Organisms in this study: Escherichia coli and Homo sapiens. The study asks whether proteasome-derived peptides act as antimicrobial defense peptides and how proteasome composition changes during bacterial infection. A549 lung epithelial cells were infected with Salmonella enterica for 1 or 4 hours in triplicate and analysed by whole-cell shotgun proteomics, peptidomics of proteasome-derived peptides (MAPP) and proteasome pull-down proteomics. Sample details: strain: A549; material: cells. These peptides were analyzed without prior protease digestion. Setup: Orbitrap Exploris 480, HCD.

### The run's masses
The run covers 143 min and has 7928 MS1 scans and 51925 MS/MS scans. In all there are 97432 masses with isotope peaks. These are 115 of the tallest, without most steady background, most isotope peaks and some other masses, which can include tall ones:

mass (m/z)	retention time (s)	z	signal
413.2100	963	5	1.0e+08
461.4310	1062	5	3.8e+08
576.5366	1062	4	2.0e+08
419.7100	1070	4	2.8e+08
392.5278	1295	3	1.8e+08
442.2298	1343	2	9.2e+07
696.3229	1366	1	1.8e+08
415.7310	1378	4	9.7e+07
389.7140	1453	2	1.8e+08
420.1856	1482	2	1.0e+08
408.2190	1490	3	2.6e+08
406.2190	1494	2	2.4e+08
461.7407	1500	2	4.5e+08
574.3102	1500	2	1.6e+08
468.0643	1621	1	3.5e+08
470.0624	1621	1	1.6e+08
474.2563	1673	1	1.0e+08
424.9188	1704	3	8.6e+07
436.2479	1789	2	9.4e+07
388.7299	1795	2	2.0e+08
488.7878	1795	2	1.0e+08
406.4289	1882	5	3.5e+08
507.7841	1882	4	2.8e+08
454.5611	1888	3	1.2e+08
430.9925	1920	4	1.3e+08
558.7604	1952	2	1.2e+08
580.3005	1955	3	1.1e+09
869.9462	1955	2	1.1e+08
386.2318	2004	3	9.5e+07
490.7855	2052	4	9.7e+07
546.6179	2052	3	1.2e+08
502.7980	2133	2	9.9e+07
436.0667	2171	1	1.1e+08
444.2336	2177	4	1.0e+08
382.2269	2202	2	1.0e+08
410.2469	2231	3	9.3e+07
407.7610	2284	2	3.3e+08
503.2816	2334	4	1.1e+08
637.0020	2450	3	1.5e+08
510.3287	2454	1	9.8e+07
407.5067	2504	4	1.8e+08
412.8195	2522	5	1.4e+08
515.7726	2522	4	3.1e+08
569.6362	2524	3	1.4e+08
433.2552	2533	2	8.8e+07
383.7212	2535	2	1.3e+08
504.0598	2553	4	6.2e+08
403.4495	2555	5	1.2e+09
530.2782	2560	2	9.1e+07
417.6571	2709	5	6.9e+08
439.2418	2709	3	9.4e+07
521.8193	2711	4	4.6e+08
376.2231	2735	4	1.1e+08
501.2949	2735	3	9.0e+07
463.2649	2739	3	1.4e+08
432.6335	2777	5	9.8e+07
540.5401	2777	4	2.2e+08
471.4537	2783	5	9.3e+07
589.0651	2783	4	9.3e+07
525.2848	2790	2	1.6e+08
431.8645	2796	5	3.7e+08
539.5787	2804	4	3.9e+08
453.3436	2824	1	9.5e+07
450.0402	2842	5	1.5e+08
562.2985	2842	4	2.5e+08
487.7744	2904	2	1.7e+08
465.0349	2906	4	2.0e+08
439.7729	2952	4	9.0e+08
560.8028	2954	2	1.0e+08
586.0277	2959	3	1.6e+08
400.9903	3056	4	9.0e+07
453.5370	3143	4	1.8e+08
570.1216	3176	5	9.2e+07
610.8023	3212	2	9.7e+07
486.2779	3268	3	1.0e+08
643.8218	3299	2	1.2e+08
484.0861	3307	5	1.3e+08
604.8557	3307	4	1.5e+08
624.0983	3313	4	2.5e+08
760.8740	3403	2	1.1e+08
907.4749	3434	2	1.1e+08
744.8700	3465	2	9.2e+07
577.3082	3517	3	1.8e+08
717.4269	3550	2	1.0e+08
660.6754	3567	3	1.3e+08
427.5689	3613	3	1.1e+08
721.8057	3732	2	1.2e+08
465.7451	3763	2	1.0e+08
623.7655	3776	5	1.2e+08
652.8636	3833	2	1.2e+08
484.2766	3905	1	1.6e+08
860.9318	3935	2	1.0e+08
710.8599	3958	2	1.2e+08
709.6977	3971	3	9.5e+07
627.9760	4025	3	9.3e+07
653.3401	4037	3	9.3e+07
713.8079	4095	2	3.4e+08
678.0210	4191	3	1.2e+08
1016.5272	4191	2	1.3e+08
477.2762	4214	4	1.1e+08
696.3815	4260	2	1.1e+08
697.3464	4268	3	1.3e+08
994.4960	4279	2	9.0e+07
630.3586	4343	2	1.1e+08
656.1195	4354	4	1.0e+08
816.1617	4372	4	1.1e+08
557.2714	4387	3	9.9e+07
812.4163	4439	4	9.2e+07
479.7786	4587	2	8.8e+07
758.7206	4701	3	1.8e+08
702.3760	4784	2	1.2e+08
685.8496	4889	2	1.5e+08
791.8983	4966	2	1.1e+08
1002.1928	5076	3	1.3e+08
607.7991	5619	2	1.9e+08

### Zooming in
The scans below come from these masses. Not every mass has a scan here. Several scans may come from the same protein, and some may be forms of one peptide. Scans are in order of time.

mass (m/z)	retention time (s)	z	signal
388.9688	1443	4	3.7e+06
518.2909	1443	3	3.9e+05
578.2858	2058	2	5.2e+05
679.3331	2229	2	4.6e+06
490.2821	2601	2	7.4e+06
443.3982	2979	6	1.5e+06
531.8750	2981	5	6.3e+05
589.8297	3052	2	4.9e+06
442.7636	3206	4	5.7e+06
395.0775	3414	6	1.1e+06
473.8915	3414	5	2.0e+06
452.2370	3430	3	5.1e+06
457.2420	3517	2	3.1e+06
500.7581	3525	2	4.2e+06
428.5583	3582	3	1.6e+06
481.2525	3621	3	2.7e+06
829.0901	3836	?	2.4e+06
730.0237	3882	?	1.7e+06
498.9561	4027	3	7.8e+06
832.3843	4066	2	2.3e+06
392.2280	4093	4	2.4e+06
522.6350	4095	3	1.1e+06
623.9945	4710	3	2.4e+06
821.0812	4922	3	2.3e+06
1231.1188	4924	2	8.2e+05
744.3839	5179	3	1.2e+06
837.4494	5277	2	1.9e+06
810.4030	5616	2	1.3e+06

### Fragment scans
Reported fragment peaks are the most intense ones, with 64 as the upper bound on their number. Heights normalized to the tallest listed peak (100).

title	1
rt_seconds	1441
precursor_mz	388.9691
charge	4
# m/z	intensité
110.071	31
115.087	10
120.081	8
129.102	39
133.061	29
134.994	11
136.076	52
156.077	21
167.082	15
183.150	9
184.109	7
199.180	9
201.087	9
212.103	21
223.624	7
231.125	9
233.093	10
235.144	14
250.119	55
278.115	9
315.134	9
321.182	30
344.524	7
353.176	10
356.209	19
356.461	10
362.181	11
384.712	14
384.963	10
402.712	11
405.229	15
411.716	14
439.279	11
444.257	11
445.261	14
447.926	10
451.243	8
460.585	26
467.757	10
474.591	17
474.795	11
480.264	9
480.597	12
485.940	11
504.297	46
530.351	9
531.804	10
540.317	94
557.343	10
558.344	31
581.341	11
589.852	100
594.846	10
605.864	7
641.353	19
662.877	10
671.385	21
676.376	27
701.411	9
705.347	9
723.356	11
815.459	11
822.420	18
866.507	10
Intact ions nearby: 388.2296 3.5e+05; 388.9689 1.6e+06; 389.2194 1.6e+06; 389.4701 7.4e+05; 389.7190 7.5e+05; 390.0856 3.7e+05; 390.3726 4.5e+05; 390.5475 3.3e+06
Top candidate: PNYVGRPKHVRVM
How sure: 0.99
Assignments: y10^2+ (589.852), y9^2+ (540.317), internal-NY-CO (250.119), immonium Y (136.076), y4 (504.297), immonium H (110.071), y5^2+ (321.182), y11^2+ (671.385), b2 (212.103), y5 (641.353), y3 (405.229), precursor-NH3^4+ (384.712), y10-NH3^2+ (581.341), y12^3+ (485.940), internal-GRPK (439.279), precursor-NH3^4+ isotope (384.963), y11-NH3^2+ (662.877), y11^3+ (447.926), y7 (866.507), y9-NH3^2+ (531.804), internal-NY (278.115), a2 (184.109)

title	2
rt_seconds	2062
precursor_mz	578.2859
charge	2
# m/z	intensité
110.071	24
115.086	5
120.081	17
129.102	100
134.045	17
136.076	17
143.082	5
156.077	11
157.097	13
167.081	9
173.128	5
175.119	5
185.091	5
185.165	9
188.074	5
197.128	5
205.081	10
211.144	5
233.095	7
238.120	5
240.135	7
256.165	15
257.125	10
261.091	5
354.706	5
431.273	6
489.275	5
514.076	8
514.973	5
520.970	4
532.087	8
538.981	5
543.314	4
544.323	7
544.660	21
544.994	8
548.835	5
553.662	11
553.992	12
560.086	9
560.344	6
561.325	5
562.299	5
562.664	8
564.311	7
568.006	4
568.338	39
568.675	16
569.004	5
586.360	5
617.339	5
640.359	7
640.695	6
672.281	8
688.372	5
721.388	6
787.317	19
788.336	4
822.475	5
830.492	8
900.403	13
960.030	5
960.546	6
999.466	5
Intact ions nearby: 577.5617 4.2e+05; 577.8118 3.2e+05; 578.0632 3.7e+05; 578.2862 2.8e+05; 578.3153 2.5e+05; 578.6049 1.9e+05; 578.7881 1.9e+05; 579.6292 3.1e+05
Top candidate: GVVLDSGDGVTH
How sure: 0.90
Assignments: a2 (129.102), immonium H (110.071), y8 (787.317), b3 (256.165), y9 (900.403), b2 (157.097), y1 (156.077), y2 (257.125), y10 (999.466)

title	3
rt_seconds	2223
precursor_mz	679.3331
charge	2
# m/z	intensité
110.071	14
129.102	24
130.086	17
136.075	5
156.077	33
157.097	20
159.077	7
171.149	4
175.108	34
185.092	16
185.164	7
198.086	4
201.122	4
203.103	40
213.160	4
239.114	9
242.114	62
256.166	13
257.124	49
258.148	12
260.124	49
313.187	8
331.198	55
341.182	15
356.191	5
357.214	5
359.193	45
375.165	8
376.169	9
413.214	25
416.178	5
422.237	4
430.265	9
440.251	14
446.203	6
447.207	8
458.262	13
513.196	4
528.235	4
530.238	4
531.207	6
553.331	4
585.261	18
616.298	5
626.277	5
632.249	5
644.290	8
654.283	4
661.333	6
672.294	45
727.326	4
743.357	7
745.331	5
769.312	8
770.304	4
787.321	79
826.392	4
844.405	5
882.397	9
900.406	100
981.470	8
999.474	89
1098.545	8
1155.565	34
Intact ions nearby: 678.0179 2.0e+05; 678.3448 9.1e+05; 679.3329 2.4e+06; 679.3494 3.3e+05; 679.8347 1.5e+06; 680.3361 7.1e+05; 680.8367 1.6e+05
Compared with scan 2, the neutral mass is about 202.09 Da heavier. Shared peaks include that scan's y1, y2, y8, y9 and y10. Moved by the same mass: that scan's b2 to 359.193 (b4 here), b3 to 458.262 (b5 here).
Top candidate: TTGVVLDSGDGVTH
How sure: 0.99
Assignments: y9 (900.406), y10 (999.474), y8 (787.321), b3-H2O (242.114), a4 (331.198), y2 (257.124), b3 (260.124), b4 (359.193), y7 (672.294), b2 (203.103), y12 (1155.565), a2 (175.108), y1 (156.077), y4 (413.214), internal-GV-CO (129.102), internal-GV (157.097), y6 (585.261), b2-H2O (185.092), b4-H2O (341.182), b5-H2O (440.251), immonium H (110.071), internal-GVV (256.166), b5 (458.262), a5 (430.265), y9-H2O (882.397), y2-H2O (239.114), y11 (1098.545), y8-H2O (769.312), y10-H2O (981.470), internal-VL-CO (185.164), internal-TG (159.077), internal-TGVV (357.214), y3 (356.191), internal-VL (213.160), b6-H2O (553.331), internal-VT (201.122), y7-H2O (654.283)

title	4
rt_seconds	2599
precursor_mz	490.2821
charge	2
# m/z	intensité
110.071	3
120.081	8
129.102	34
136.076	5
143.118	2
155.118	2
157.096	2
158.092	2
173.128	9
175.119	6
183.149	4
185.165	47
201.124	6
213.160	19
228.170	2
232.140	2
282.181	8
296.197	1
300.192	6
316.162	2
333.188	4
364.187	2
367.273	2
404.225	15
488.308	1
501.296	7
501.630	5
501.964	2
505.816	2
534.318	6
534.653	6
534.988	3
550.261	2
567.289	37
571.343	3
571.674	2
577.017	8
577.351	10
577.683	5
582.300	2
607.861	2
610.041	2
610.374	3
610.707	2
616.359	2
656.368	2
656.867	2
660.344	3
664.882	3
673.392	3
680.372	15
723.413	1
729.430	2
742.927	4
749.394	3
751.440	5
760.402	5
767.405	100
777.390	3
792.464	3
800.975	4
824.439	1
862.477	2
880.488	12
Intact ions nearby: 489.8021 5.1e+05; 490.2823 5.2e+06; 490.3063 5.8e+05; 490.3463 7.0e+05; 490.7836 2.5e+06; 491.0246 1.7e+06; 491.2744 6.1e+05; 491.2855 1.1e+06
Top candidate: VLSLYATGR
How sure: 0.99
Assignments: y7 (767.405), a2 (185.165), y5 (567.289), b2 (213.160), y4 (404.225), y6 (680.372), y8 (880.488), internal-LS-CO (173.128), b3-H2O (282.181), b3 (300.192), y1 (175.119), internal-LS (201.124), immonium Y (136.076), y3 (333.188), y7-H2O (749.394), internal-SLY (364.187), y3-NH3 (316.162), y5-NH3 (550.261), y8-H2O (862.477), y2 (232.140), y1-NH3 (158.092)

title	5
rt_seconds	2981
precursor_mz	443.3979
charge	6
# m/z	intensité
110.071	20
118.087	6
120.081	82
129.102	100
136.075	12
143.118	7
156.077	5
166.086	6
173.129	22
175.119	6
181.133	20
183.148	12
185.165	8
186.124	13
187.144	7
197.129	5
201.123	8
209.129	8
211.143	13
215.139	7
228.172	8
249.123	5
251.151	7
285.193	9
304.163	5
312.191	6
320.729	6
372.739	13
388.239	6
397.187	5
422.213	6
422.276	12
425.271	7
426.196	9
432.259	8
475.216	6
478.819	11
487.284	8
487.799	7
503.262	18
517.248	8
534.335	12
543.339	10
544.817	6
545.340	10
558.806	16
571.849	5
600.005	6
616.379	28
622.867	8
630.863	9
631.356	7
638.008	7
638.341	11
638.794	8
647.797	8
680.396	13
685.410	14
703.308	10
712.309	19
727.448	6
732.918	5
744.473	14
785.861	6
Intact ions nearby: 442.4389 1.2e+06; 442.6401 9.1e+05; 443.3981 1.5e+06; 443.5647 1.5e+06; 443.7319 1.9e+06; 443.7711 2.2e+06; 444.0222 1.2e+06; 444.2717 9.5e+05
Top candidate: RKEGYDFHSSSEFEIVKAIKER
How sure: 0.99
Assignments: immonium F (120.081), y5 (616.379), immonium H (110.071), b12^2+ (712.309), y6 (744.473), y6^2+ (372.739), y7^2+ (422.276), y9-H2O^2+ (534.335), immonium Y (136.075), y8^2+ (478.819), b12-H2O^2+ (703.308), y9^2+ (543.339), y4 (545.340), b8^2+ (517.248), y3 (432.259), b11^2+ (647.797), internal-VK (228.172), b11-H2O^2+ (638.794), b13^2+ (785.861), y6-NH3 (727.448), b12^3+ (475.216), y1 (175.119), y2 (304.163)

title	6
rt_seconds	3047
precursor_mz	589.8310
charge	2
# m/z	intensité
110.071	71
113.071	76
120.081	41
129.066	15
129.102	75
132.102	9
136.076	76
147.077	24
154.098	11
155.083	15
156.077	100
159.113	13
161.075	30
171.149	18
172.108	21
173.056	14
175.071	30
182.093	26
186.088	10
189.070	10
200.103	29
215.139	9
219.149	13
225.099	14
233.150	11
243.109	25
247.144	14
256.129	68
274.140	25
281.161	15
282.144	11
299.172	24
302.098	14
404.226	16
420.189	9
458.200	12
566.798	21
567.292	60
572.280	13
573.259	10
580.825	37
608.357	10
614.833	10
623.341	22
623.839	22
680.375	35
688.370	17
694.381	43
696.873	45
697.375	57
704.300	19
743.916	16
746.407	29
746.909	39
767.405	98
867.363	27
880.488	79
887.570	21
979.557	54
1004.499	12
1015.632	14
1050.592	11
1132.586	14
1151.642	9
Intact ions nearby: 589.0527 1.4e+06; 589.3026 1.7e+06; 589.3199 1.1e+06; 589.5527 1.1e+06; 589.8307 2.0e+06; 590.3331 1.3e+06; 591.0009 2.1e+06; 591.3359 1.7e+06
Compared with scan 4, this peptide measures about 199.10 Da heavier. Shared peaks include scan 4's y4, y5, y6, y7 and y8.
Top candidate: QAVLSLYATGR
How sure: 0.99
Assignments: y7 (767.405), y8 (880.488), immonium Y (136.076), y5 (567.292), y9 (979.557), precursor-H2O^2+ (580.825), y6 (680.375), b2 (200.103), b2-H2O (182.093), b3 (299.172), a2 (172.108), y4 (404.226), b3-H2O (281.161), y10 (1050.592), b3-NH3 (282.144)
Apparently also in the isolation window: GMGQKDSYVGDEAQSKRGILTL, 4+, precursor 589.05. Ions: y1 (132.102), b2 (189.070), y2 (233.150), b7 (704.300), b8 (867.363), y8 (887.570), y9 (1015.632)

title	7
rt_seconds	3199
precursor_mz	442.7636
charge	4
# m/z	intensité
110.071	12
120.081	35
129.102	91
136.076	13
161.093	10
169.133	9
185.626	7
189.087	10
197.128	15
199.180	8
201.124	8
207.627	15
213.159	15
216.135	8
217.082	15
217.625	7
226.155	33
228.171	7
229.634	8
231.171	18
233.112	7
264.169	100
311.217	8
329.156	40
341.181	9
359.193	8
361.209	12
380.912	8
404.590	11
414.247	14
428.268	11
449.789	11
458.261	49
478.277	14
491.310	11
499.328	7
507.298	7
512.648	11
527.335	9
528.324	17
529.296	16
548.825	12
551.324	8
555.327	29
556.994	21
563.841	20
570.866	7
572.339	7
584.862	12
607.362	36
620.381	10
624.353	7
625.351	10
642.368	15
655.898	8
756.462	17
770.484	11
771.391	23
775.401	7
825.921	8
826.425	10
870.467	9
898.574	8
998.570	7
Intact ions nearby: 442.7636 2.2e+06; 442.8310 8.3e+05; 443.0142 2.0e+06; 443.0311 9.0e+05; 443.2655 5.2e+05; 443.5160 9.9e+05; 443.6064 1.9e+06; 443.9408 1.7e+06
Top candidate: GDRLLSEVKKLAPKDV
How sure: 0.99
Assignments: y4 (458.261), b3 (329.156), y11^2+ (607.362), b5 (555.327), b7 (771.391), b10^2+ (563.841), y5 (529.296), b6 (642.368), y3 (361.209), b14^3+ (512.648), y7 (770.484), y8^2+ (449.789), b11^2+ (620.381), y6-NH3 (625.351), internal-PKD (341.181), b8 (870.467), a5 (527.335), b12^2+ (655.898), y4^2+ (229.634), y8 (898.574), b9 (998.570), y9^2+ (499.328), b6-H2O (624.353), y2 (233.112)

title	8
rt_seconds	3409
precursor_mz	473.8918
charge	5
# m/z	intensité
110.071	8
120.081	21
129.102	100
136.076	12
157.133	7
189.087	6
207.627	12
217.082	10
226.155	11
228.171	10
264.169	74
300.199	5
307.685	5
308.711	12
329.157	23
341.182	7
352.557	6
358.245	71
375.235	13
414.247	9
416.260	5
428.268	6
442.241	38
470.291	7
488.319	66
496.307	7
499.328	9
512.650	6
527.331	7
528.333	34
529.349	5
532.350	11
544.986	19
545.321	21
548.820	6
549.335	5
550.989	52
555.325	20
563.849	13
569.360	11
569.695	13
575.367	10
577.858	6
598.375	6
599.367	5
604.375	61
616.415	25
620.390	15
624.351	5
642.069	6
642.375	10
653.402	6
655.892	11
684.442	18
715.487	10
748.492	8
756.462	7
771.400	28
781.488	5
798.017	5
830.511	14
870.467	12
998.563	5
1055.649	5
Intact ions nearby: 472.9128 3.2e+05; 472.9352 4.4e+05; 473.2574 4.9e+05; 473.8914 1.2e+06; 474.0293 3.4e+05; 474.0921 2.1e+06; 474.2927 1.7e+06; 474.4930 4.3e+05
Relative to scan 7, this peptide measures about 597.40 Da heavier. Recurring here: that scan's b3, b5, b7, b8, b9, b12^2+ and b14^3+. Shifted by that mass, divided by the ion's charge: scan 7's y2 to 830.511 (y7 here), y4 to 1055.649 (y9 here), y4^2+ to 528.333 (y9^2+ here), y8^2+ to 748.492 (y13^2+ here), y9^2+ to 798.017 (y14^2+ here).
Top candidate: GDRLLSEVKKLAPKDVKIRIS
How sure: 0.99
Assignments: y6^2+ (358.245), y4 (488.319), y16^3+ (604.375), b15^3+ (550.989), b4 (442.241), y9^2+ (528.333), b7 (771.400), y5 (616.415), b3 (329.157), b5 (555.325), y12^2+ (684.442), y11^2+ (620.390), y7 (830.511), y10^2+ (563.849), y3 (375.235), y5^2+ (308.711), b8 (870.467), b12^2+ (655.892), internal-PK (226.155), y14^3+ (532.350), y15^3+ (575.367), internal-SE (217.082), internal-VK (228.171), y6 (715.487), y13^3+ (499.328), a4 (414.247), y13^2+ (748.492), a5 (527.331), precursor-H2O^5+ (470.291), internal-PKD (341.182), internal-SE-CO (189.087), y17^3+ (642.069), b14^3+ (512.650), y9^3+ (352.557), b6-H2O (624.351), y14^2+ (798.017), y9 (1055.649), b9 (998.563), y5-NH3^2+ (300.199)

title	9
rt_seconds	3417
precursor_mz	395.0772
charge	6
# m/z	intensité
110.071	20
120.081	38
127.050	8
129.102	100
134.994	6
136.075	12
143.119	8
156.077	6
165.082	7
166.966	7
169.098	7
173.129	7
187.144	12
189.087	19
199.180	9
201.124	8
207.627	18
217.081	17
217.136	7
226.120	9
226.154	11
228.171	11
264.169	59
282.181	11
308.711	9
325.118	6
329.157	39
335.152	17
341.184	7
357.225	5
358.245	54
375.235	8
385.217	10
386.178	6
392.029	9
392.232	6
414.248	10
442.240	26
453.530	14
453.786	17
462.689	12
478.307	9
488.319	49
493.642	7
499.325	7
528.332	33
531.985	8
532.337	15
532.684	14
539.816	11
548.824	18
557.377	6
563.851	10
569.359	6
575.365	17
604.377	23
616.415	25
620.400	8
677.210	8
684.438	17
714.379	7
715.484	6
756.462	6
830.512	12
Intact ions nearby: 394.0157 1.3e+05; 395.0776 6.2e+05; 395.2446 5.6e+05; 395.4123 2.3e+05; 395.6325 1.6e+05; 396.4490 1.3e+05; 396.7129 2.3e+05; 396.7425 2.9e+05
Same neutral mass as scan 8, at another charge and at about the same time. Recurring here: scan 8's y6^2+, y7, y9^2+, y10^2+, y12^2+, y13^3+, y15^3+ and y16^3+.
Top candidate: GDRLLSEVKKLAPKDVKIRIS
How sure: 0.99
Assignments: y6^2+ (358.245), y4 (488.319), b3 (329.157), y9^2+ (528.332), b4 (442.240), y5 (616.415), y16^3+ (604.377), y15^3+ (575.365), y12^2+ (684.438), y7 (830.512), internal-LAP (282.181), y10^2+ (563.851), internal-DRL (385.217), a4 (414.248), y5^2+ (308.711), y3 (375.235), y2-H2O (201.124), internal-PKD (341.184), y13^3+ (499.325), b3^2+ (165.082), y6 (715.484), b3-H2O^2+ (156.077), y3-H2O (357.225)

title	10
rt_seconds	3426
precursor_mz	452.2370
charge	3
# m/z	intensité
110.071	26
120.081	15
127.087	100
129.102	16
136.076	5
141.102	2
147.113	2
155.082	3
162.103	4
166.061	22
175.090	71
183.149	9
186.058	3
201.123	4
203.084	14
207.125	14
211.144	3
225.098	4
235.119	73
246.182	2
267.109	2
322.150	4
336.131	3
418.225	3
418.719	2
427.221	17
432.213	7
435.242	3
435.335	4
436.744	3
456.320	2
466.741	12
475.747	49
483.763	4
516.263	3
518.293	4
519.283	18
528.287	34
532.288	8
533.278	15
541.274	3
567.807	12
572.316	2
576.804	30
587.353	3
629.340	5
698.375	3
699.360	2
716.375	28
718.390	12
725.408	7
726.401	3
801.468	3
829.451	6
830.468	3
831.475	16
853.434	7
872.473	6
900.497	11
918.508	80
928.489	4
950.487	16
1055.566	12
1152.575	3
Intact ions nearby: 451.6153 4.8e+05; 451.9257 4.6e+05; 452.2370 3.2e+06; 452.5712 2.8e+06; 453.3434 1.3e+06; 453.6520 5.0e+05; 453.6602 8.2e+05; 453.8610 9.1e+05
Top candidate: AMPHSIMRIDIA
How sure: 0.99
Assignments: y8 (918.508), a2 (175.090), y9^2+ (528.287), y10^2+ (576.804), immonium H (110.071), y7 (831.475), b2 (203.084), y6 (718.390), y9 (1055.566), y10-H2O^2+ (567.807), y8-H2O (900.497), internal-PHS (322.150), y5 (587.353), b10 (1152.575), internal-MRID (516.263)

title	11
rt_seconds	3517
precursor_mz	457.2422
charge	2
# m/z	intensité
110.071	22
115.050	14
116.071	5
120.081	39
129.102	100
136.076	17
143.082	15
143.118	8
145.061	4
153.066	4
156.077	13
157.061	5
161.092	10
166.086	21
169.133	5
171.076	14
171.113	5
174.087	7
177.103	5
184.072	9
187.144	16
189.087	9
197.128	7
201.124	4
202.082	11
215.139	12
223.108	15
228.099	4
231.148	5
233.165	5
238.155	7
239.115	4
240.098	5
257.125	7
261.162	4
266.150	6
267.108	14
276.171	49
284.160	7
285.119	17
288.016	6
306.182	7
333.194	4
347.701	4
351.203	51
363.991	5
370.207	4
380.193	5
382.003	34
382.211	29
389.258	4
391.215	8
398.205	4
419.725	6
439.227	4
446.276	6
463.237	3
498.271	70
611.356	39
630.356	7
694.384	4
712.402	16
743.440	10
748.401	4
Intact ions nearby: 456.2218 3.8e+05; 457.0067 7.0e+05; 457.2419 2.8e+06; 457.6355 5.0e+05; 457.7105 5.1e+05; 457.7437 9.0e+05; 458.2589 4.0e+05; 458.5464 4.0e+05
Top candidate: GGSTLFKGF
How sure: 0.99
Assignments: y4 (498.271), y3 (351.203), y5 (611.356), immonium F (120.081), y1 (166.086), b4-H2O (285.119), y6 (712.402), y2 (223.108), b2 (115.050), b3 (202.082), b3-H2O (184.072), y7-H2O^2+ (391.215), a3 (174.087), y5^2+ (306.182), y8-H2O^2+ (419.725), internal-LFKG (446.276), y6-H2O^2+ (347.701), internal-LFK (389.258), b5-H2O (398.205), y3-H2O (333.194), b8 (748.401)

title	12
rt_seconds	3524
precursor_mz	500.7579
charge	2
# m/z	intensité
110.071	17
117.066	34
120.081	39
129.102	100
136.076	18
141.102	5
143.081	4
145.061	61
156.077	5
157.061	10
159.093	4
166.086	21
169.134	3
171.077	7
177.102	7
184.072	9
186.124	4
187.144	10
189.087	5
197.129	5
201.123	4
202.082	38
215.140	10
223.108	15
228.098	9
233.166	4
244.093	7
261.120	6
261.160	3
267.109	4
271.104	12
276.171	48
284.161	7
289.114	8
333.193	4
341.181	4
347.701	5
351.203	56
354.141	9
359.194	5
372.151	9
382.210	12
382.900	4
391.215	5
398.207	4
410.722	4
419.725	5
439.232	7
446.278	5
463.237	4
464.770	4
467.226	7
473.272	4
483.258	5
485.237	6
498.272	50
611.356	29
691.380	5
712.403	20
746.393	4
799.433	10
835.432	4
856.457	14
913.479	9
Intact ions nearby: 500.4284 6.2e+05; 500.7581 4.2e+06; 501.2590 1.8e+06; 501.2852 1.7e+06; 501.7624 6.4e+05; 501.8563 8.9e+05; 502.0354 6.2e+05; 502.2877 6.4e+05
Against scan 11, this peptide measures about 87.03 Da heavier. The peaks in common include scan 11's y1, y2, y3, y4, y5 and y6. Moved by the same mass: scan 11's b2 to 202.082 (b3 here), b3 to 289.114 (b4 here), b8 to 835.432 (b9 here).
Top candidate: SGGSTLFKGF
How sure: 0.99
Assignments: b2 (145.061), y3 (351.203), y4 (498.272), internal-FK (276.171), immonium F (120.081), b3 (202.082), a2 (117.066), y5 (611.356), y1 (166.086), y6 (712.403), y2 (223.108), y8 (856.457), b4-H2O (271.104), internal-TL (215.140), internal-TL-CO (187.144), y7 (799.433), y9 (913.479), b5-H2O (372.151), b3-H2O (184.072), b4 (289.114), internal-ST-H2O (171.077), a4 (261.120), b6-H2O (485.237), internal-ST (189.087), internal-GSTL (359.194), internal-LFKG (446.278), y7-H2O^2+ (391.215), y8-H2O^2+ (419.725), y6-H2O^2+ (347.701), internal-TL-H2O (197.129), internal-KG (186.124), b9 (835.432), y3-H2O (333.193), internal-LF-CO (233.166), internal-LF (261.160)

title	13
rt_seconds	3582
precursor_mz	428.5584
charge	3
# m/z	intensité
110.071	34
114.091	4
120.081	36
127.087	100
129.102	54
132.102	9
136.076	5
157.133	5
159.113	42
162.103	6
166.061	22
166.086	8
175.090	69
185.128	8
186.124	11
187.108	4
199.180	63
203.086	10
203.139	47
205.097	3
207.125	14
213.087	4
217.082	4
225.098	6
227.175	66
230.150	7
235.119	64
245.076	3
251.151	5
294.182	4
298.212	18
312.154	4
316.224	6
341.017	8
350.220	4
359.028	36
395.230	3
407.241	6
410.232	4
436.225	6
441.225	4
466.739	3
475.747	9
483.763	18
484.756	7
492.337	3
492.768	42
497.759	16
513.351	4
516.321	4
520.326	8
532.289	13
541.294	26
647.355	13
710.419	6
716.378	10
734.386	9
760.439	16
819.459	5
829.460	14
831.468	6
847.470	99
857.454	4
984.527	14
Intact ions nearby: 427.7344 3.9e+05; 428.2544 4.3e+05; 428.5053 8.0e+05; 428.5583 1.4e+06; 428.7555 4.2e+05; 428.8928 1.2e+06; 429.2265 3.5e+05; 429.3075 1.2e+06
Against scan 10, this peptide measures about 71.04 Da lighter. Recurring here: that scan's b2. Moved by the same mass, divided by the ion's charge: that scan's y6 to 647.355 (y5 here), y7 to 760.439 (y6 here), y8 to 847.470 (y7 here), y9 to 984.527 (y8 here), y9^2+ to 492.768 (y8^2+ here).
Top candidate: AMPHSIMRIDI
How sure: 0.99
Assignments: y7 (847.470), a2 (175.090), y8^2+ (492.768), immonium H (110.071), y9^2+ (541.294), y8-H2O^2+ (483.763), y6 (760.439), y8 (984.527), y7-H2O (829.460), y5 (647.355), y9-H2O^2+ (532.289), b2 (203.086), y1 (132.102), y1-H2O (114.091)

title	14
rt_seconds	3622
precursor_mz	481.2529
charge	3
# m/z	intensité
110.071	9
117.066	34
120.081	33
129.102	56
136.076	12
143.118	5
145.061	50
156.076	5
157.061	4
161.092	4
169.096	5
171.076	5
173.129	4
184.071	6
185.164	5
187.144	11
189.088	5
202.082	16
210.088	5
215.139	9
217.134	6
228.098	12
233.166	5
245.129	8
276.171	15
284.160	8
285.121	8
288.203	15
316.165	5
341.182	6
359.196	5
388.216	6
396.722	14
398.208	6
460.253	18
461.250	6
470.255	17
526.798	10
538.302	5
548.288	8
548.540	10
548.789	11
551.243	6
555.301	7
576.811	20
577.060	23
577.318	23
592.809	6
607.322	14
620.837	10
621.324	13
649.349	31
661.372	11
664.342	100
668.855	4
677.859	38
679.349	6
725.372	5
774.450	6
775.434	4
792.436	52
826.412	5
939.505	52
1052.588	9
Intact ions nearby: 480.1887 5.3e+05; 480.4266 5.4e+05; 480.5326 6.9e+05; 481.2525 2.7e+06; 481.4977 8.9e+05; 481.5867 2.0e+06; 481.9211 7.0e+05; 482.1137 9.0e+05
Relative to scan 12, this peptide measures about 441.24 Da heavier. Shared peaks include that scan's b2 and b3. Shifted by that mass: that scan's y1 to 607.322 (y5 here), y2 to 664.342 (y6 here), y3 to 792.436 (y7 here), y4 to 939.505 (y8 here), y5 to 1052.588 (y9 here).
Top candidate: SGGSTLFKGFGDRL
How sure: 0.99
Assignments: y6 (664.342), y7 (792.436), y8 (939.505), b2 (145.061), y13^2+ (677.859), a2 (117.066), immonium F (120.081), y12^2+ (649.349), y10^2+ (577.318), y4 (460.253), y8^2+ (470.255), b3 (202.082), y2 (288.203), internal-FK (276.171), y5 (607.322), y7^2+ (396.722), internal-TL-CO (187.144), y11^2+ (620.837), y9^2+ (526.798), y9 (1052.588), internal-TL (215.139), b3-H2O (184.071), y8-H2O^2+ (461.250), internal-ST (189.088), internal-GSTL (359.196), internal-ST-H2O (171.076), y13-H2O^2+ (668.855), internal-ST-CO (161.092)

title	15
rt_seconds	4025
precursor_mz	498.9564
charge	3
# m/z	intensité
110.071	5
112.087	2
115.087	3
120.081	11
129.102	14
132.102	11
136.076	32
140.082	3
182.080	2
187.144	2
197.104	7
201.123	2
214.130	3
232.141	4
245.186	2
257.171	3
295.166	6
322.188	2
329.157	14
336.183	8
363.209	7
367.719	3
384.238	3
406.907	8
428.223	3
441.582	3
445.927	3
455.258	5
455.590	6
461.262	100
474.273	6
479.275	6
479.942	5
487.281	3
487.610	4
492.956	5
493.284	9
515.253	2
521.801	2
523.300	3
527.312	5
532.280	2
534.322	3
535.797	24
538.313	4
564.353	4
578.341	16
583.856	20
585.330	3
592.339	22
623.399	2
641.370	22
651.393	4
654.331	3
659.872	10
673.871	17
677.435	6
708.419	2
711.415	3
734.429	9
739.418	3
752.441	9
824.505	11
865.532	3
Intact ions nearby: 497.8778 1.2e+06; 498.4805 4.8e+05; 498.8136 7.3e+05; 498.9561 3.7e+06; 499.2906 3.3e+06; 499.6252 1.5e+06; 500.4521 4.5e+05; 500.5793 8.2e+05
Top candidate: GRDVSRFLRLYL
How sure: 0.99
Assignments: immonium Y (136.076), b9-NH3^2+ (535.797), b10-NH3^2+ (592.339), y10^2+ (641.370), y9^2+ (583.856), b11-NH3^2+ (673.871), b3 (329.157), y6 (824.505), y1 (132.102), immonium F (120.081), precursor-NH3^3+ (493.284), b6^2+ (336.183), b2-NH3 (197.104), y2 (295.166), y5 (677.435), precursor-H2O^3+ (492.956), y4 (564.353), y8^2+ (534.322), b4 (428.223), b6-NH3 (654.331), b2 (214.130), b5 (515.253), immonium R-NH3 (112.087)

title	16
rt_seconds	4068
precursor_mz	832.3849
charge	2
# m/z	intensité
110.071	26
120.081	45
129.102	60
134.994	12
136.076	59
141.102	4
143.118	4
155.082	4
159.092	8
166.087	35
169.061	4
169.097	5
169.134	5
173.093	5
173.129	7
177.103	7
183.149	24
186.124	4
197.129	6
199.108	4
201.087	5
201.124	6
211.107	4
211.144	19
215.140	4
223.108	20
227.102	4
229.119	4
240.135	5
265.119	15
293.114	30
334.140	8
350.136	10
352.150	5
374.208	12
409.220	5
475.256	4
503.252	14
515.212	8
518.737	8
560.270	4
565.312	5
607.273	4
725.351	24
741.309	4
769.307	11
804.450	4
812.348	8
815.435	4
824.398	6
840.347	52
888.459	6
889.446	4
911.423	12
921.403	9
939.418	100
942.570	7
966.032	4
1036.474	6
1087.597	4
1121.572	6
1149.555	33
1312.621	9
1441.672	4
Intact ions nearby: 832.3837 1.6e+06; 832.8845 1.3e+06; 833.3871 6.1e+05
Top candidate: DSGDGVTHAVPIYEGF
How sure: 0.99
Assignments: b10 (939.418), immonium Y (136.076), b9 (840.347), immonium F (120.081), y1 (166.087), b12 (1149.555), internal-YE (293.114), immonium H (110.071), y6 (725.351), internal-PI-CO (183.149), y2 (223.108), internal-PI (211.144), internal-YE-CO (265.119), internal-PIYE (503.252), internal-PIY (374.208), a10 (911.423), b8 (769.307), internal-YEG (350.136), b13 (1312.621), b10-H2O (921.403), b11^2+ (518.737), y3-H2O (334.140), y4 (515.212), internal-VT-CO (173.129), b11 (1036.474), internal-VT (201.124), internal-VP (197.129), internal-VP-CO (169.134), internal-VTHA (409.220), y3 (352.150), internal-PIYEG (560.270), b14 (1441.672)

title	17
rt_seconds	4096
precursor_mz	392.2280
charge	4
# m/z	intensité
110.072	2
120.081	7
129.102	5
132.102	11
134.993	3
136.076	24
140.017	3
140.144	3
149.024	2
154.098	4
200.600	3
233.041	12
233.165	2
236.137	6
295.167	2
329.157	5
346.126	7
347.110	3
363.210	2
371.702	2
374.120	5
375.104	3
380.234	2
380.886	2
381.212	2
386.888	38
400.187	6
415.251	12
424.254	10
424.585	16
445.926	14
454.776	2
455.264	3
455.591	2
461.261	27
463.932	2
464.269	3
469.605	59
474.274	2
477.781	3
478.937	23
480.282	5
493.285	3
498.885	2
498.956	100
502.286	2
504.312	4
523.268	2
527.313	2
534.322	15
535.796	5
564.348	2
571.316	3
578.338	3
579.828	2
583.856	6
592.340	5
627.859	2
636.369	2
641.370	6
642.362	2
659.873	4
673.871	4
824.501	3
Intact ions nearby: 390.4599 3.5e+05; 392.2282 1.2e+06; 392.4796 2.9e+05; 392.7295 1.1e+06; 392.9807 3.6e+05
Relative to scan 15, the neutral mass is about 71.04 Da heavier. Shared peaks include that scan's y1, y2, y4, y6, y8^2+, y9^2+ and y10^2+. Moved by the same mass, divided by the ion's charge: that scan's b6^2+ to 371.702 (b7^2+ here).
Top candidate: AGRDVSRFLRLYL
How sure: 0.99
Assignments: y12^3+ (498.956), b10^3+ (386.888), immonium Y (136.076), b12^3+ (478.937), b11^3+ (424.585), y8^2+ (534.322), y1 (132.102), immonium F (120.081), y9^2+ (583.856), y10^2+ (641.370), internal-GRD (329.157), b10-NH3^2+ (571.316), y6 (824.501), b4^2+ (200.600), b11^2+ (636.369), b10^2+ (579.828), y2 (295.167), b11-NH3^2+ (627.859), b7^2+ (371.702), y4 (564.348)

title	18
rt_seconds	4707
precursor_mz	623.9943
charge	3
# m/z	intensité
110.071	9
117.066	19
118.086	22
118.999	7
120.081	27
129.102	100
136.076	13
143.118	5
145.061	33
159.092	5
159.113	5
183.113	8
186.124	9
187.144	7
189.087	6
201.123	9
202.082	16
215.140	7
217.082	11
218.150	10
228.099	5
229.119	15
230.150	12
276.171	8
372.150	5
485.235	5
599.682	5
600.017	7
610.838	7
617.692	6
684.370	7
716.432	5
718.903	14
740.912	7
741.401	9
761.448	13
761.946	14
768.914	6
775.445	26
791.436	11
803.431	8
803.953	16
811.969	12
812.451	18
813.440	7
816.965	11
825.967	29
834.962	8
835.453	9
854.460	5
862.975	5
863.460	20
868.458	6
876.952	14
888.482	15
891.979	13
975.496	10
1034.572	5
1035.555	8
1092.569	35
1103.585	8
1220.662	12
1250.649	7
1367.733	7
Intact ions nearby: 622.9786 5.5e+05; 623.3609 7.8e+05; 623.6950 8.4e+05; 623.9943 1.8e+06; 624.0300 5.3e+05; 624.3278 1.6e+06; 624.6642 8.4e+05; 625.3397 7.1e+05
Relative to scan 14, the neutral mass is about 428.22 Da heavier. Recurring here: scan 14's b2 and b3. Shifted by that mass: scan 14's y2 to 716.432 (y6 here), y4 to 888.482 (y8 here), y5 to 1035.555 (y9 here), y6 to 1092.569 (y10 here), y7 to 1220.662 (y11 here).
Top candidate: SGGSTLFKGFGDRLLSEV
How sure: 0.99
Assignments: y10 (1092.569), b2 (145.061), immonium F (120.081), y1 (118.086), y16^2+ (863.460), a2 (117.066), b3 (202.082), y8 (888.482), y2-H2O (229.119), b17^2+ (876.952), y17^2+ (891.979), y11 (1220.662), internal-SE (217.082), y14^2+ (791.436), internal-LS (201.123), internal-KG (186.124), internal-LS-H2O (183.113), y9 (1035.555), internal-FK (276.171), y15^2+ (834.962), b16-H2O^2+ (803.431), y11^2+ (610.838), internal-TL (215.140), y12 (1367.733), internal-TL-CO (187.144), y12^2+ (684.370), y7-H2O (813.440), y13^2+ (740.912), internal-ST (189.087), b15^2+ (768.914), b5-H2O (372.150), y16-H2O^2+ (854.460), b6-H2O (485.235), y6 (716.432)

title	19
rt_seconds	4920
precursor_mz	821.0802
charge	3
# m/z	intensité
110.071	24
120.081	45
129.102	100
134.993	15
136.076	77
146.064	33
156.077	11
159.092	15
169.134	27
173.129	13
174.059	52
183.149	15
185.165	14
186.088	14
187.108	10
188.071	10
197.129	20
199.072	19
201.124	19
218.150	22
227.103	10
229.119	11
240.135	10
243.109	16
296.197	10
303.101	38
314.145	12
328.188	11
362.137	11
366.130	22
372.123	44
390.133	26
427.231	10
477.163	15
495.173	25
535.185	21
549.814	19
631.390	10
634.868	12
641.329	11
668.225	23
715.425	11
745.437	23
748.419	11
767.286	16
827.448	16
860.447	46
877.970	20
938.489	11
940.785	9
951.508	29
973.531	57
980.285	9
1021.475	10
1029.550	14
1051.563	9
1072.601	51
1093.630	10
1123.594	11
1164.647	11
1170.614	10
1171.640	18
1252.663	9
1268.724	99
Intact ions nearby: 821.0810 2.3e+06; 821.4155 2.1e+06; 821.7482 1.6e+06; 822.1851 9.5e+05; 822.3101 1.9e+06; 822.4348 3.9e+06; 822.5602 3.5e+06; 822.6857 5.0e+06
Top candidate: (ac)-MESYDVIANQPVVIDNGSGVIKA
How sure: 0.90
Assignments: y13 (1268.724), immonium Y (136.076), y10 (973.531), b1 (174.059), y11 (1072.601), y9 (860.447), b3-H2O (372.123), b2 (303.101), a1 (146.064), internal-PV-CO (169.134), b3 (390.133), internal-ESYD (495.173), b5 (668.225), internal-SYD (366.130), y2 (218.150), b4-H2O (535.185), internal-PV (197.129), y2-NH3 (201.124), internal-NQ (243.109), b6 (767.286), internal-AN (186.088), internal-ANQ (314.145), y13^2+ (634.868), internal-ID (229.119), a3 (362.137), internal-DVI (328.188), internal-IANQ (427.231), internal-PVV (296.197)

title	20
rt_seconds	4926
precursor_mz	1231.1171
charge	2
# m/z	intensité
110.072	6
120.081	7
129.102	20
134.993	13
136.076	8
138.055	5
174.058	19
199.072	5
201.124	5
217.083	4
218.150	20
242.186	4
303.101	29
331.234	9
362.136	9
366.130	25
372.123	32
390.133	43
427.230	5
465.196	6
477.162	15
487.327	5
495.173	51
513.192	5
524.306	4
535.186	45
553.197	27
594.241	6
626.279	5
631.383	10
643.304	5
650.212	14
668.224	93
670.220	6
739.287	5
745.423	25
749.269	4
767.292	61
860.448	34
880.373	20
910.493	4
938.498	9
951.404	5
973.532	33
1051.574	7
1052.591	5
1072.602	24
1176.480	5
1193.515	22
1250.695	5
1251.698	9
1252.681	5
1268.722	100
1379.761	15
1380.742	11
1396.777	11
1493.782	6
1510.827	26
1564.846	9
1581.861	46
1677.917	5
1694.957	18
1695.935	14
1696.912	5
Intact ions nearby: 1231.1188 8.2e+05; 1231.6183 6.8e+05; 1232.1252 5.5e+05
Same neutral mass as scan 19, in a different charge state and at about the same time. The peaks in common include that scan's b3, b5, b6, y2, y9, y10, y11 and y13.
Top candidate: (ac)-MESYDVIANQPVVIDNGSGVIKA
How sure: 0.99
Assignments: y13 (1268.722), b5 (668.224), b6 (767.292), internal-ESYD (495.173), y16 (1581.861), b4-H2O (535.186), b3 (390.133), y9 (860.448), y10 (973.532), b3-H2O (372.123), b2 (303.101), b4 (553.197), y15 (1510.827), y8 (745.423), internal-SYD (366.130), y11 (1072.602), b10 (1193.515), y2 (218.150), b7 (880.373), b1 (174.058), y17 (1694.957), y14-NH3 (1379.761), b5-H2O (650.212), y14 (1396.777), y7 (631.383), y16-NH3 (1564.846), a3 (362.136), y3 (331.234), y13-NH3 (1251.698), immonium Y (136.076), internal-SYDV (465.196), b8 (951.404), internal-ES-H2O (199.072), y17-NH3 (1677.917), b10-NH3 (1176.480), y5 (487.327), y2-NH3 (201.124), internal-IANQ (427.230), internal-IK (242.186), internal-ES (217.083), internal-PVVID (524.306)

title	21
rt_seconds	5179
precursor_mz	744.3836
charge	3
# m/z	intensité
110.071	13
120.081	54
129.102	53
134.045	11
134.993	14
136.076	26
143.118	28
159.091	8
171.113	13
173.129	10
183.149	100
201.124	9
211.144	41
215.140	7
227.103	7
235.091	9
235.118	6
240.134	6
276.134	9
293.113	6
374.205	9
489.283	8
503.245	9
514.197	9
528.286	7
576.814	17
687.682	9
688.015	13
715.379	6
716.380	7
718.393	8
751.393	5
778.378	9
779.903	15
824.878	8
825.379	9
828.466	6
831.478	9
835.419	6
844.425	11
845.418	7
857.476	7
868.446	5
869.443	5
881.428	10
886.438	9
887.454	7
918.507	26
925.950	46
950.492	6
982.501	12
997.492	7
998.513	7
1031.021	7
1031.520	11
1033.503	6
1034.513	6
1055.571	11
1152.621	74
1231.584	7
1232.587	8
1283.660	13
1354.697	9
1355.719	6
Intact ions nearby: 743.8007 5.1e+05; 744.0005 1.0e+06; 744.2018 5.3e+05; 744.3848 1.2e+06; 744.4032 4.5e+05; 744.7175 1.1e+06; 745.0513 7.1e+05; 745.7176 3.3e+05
Against scan 10, this peptide measures about 876.44 Da heavier. Recurring here: that scan's y6, y7, y8, y9, y9^2+ and y10^2+.
Top candidate: AVPIYEGFAMPHSIMRIDIA
How sure: 0.99
Assignments: internal-PI-CO (183.149), y10 (1152.621), immonium F (120.081), y16^2+ (925.950), internal-PI (211.144), a2 (143.118), immonium Y (136.076), y8 (918.507), y10^2+ (576.814), y14^2+ (779.903), immonium H (110.071), y18^3+ isotope (688.015), y11 (1283.660), b2 (171.113), y17^2+ (982.501), y18^2+ isotope (1031.520), y15^2+ (844.425), y9 (1055.571), internal-SI-CO (173.129), y12 (1354.697), internal-SI (201.124), y18^3+ (687.682), internal-GFA (276.134), y7 (831.478), y6 (718.393), y18^2+ (1031.021), y9^2+ (528.286), internal-PH (235.118), y15-H2O^2+ (835.419), internal-YE (293.113), y13^2+ (751.393)

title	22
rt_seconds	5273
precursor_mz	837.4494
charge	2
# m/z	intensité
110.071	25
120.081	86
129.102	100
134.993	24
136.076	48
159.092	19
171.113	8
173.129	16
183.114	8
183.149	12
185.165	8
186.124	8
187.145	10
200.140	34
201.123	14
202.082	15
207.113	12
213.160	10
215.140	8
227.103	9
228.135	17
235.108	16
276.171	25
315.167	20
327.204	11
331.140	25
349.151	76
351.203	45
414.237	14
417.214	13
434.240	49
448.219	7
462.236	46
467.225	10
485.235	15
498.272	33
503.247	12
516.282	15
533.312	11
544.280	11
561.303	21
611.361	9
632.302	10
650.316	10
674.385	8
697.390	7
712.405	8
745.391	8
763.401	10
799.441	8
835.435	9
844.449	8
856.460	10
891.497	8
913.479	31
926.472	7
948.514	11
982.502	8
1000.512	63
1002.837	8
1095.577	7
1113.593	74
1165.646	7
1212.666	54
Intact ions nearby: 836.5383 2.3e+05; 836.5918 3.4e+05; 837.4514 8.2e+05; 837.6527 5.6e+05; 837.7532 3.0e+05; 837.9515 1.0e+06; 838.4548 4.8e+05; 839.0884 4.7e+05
Relative to scan 12, the neutral mass is about 673.38 Da heavier. The peaks in common include that scan's y3, y4, y5, y6, y7, y8 and y9.
Top candidate: FSNIVLSGGSTLFKGF
How sure: 0.99
Assignments: immonium F (120.081), b3 (349.151), y11 (1113.593), y10 (1000.512), y12 (1212.666), a4 (434.240), b4 (462.236), y3 (351.203), internal-NI-CO (200.140), y4 (498.272), y9 (913.479), internal-FK (276.171), b3-H2O (331.140), b5 (561.303), internal-SNI (315.167), internal-NI (228.135), internal-LS-CO (173.129), b2 (235.108), internal-SN (202.082), internal-SNIV (414.237), internal-LS (201.123), a2 (207.113), a5 (533.312), internal-NIV (327.204), b5-NH3 (544.280), internal-TL-CO (187.145), y8 (856.460), internal-IV (213.160), y5 (611.361), internal-TL (215.140), b6 (674.385), internal-IV-CO (185.165), y7 (799.441), internal-LS-H2O (183.114), internal-KG (186.124), y10-H2O (982.502), y6 (712.405), y11-H2O (1095.577)

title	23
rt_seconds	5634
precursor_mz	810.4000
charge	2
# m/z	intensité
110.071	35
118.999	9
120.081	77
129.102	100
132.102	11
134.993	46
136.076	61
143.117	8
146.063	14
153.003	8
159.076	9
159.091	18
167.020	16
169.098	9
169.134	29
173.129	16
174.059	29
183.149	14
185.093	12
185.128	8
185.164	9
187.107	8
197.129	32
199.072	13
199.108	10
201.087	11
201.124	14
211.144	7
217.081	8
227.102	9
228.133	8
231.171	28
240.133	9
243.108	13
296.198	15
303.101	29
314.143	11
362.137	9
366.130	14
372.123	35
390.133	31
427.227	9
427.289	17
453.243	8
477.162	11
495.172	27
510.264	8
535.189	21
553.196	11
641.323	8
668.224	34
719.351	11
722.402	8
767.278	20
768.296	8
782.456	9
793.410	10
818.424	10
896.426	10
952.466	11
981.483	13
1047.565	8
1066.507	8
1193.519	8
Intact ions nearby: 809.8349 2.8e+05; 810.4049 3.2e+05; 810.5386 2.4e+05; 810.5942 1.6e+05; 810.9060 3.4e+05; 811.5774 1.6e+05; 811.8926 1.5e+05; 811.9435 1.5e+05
Compared with scan 19, the neutral mass is about 841.43 Da lighter. The peaks in common include that scan's b1, b2, b3 and b5. Shifted by that mass: scan 19's y10 to 132.102 (y1 here), y11 to 231.171 (y2 here), y13 to 427.289 (y4 here).
Top candidate: (ac)-MESYDVIANQPVVI
How sure: 0.99
Assignments: immonium Y (136.076), b3-H2O (372.123), b5 (668.224), b3 (390.133), b1 (174.059), b2 (303.101), y2 (231.171), internal-ESYD (495.172), b4-H2O (535.189), y4 (427.289), internal-PVV (296.198), internal-SYD (366.130), a1 (146.063), y1 (132.102), b4 (553.196), a3 (362.137), internal-IANQ (427.227), b10 (1193.519)

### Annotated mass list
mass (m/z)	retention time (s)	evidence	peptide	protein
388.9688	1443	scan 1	PNYVGRPKHVRVM	ACTR1A
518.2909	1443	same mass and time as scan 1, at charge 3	PNYVGRPKHVRVM	ACTR1A
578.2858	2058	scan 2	GVVLDSGDGVTH	ACTR1A (or a close relative)
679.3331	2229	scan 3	TTGVVLDSGDGVTH	ACTR1A (or a close relative)
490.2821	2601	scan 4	VLSLYATGR	ACTR1A (or a close relative)
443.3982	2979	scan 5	RKEGYDFHSSSEFEIVKAIKER	ACTR1A
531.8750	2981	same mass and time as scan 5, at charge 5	RKEGYDFHSSSEFEIVKAIKER	ACTR1A
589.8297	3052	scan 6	QAVLSLYATGR	ACTR1A (or a close relative)
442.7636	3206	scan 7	GDRLLSEVKKLAPKDV	ACTR1A
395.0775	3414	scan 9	GDRLLSEVKKLAPKDVKIRIS	ACTR1A
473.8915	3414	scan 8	GDRLLSEVKKLAPKDVKIRIS	ACTR1A
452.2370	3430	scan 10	AMPHSIMRIDIA	ACTR1A
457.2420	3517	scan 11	GGSTLFKGF	ACTR1A (or a close relative)
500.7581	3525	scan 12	SGGSTLFKGF	ACTR1A (or a close relative)
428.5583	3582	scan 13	AMPHSIMRIDI	ACTR1A
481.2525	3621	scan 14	SGGSTLFKGFGDRL	ACTR1A (or a close relative)
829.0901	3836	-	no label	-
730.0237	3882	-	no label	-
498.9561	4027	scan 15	GRDVSRFLRLYL	ACTR1A
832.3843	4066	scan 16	DSGDGVTHAVPIYEGF	ACTR1A (or a close relative)
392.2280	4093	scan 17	AGRDVSRFLRLYL	ACTR1A
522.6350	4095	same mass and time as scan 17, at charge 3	AGRDVSRFLRLYL	ACTR1A
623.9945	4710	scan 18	SGGSTLFKGFGDRLLSEV	ACTR1A (or a close relative)
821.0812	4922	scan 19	(ac)-MESYDVIANQPVVIDNGSGVIKA	ACTR1A
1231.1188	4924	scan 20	(ac)-MESYDVIANQPVVIDNGSGVIKA	ACTR1A
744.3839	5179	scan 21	AVPIYEGFAMPHSIMRIDIA	ACTR1A
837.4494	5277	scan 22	FSNIVLSGGSTLFKGF	ACTR1A
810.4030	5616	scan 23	(ac)-MESYDVIANQPVVI	ACTR1A

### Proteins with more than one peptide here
- Scans 1, 2, 3, 4, 5, 6, 7, 8, 9, 10, 11, 12, 13, 14, 15, 16, 17, 18, 19, 20, 21, 22 and 23: 21 peptides of Alpha-centractin (ACTR1A, P61163). These scans cover residues 1-23, 36-48, 142-220 and 295-331 of its 376 residues. 9 of the peptides could also come from a close relative.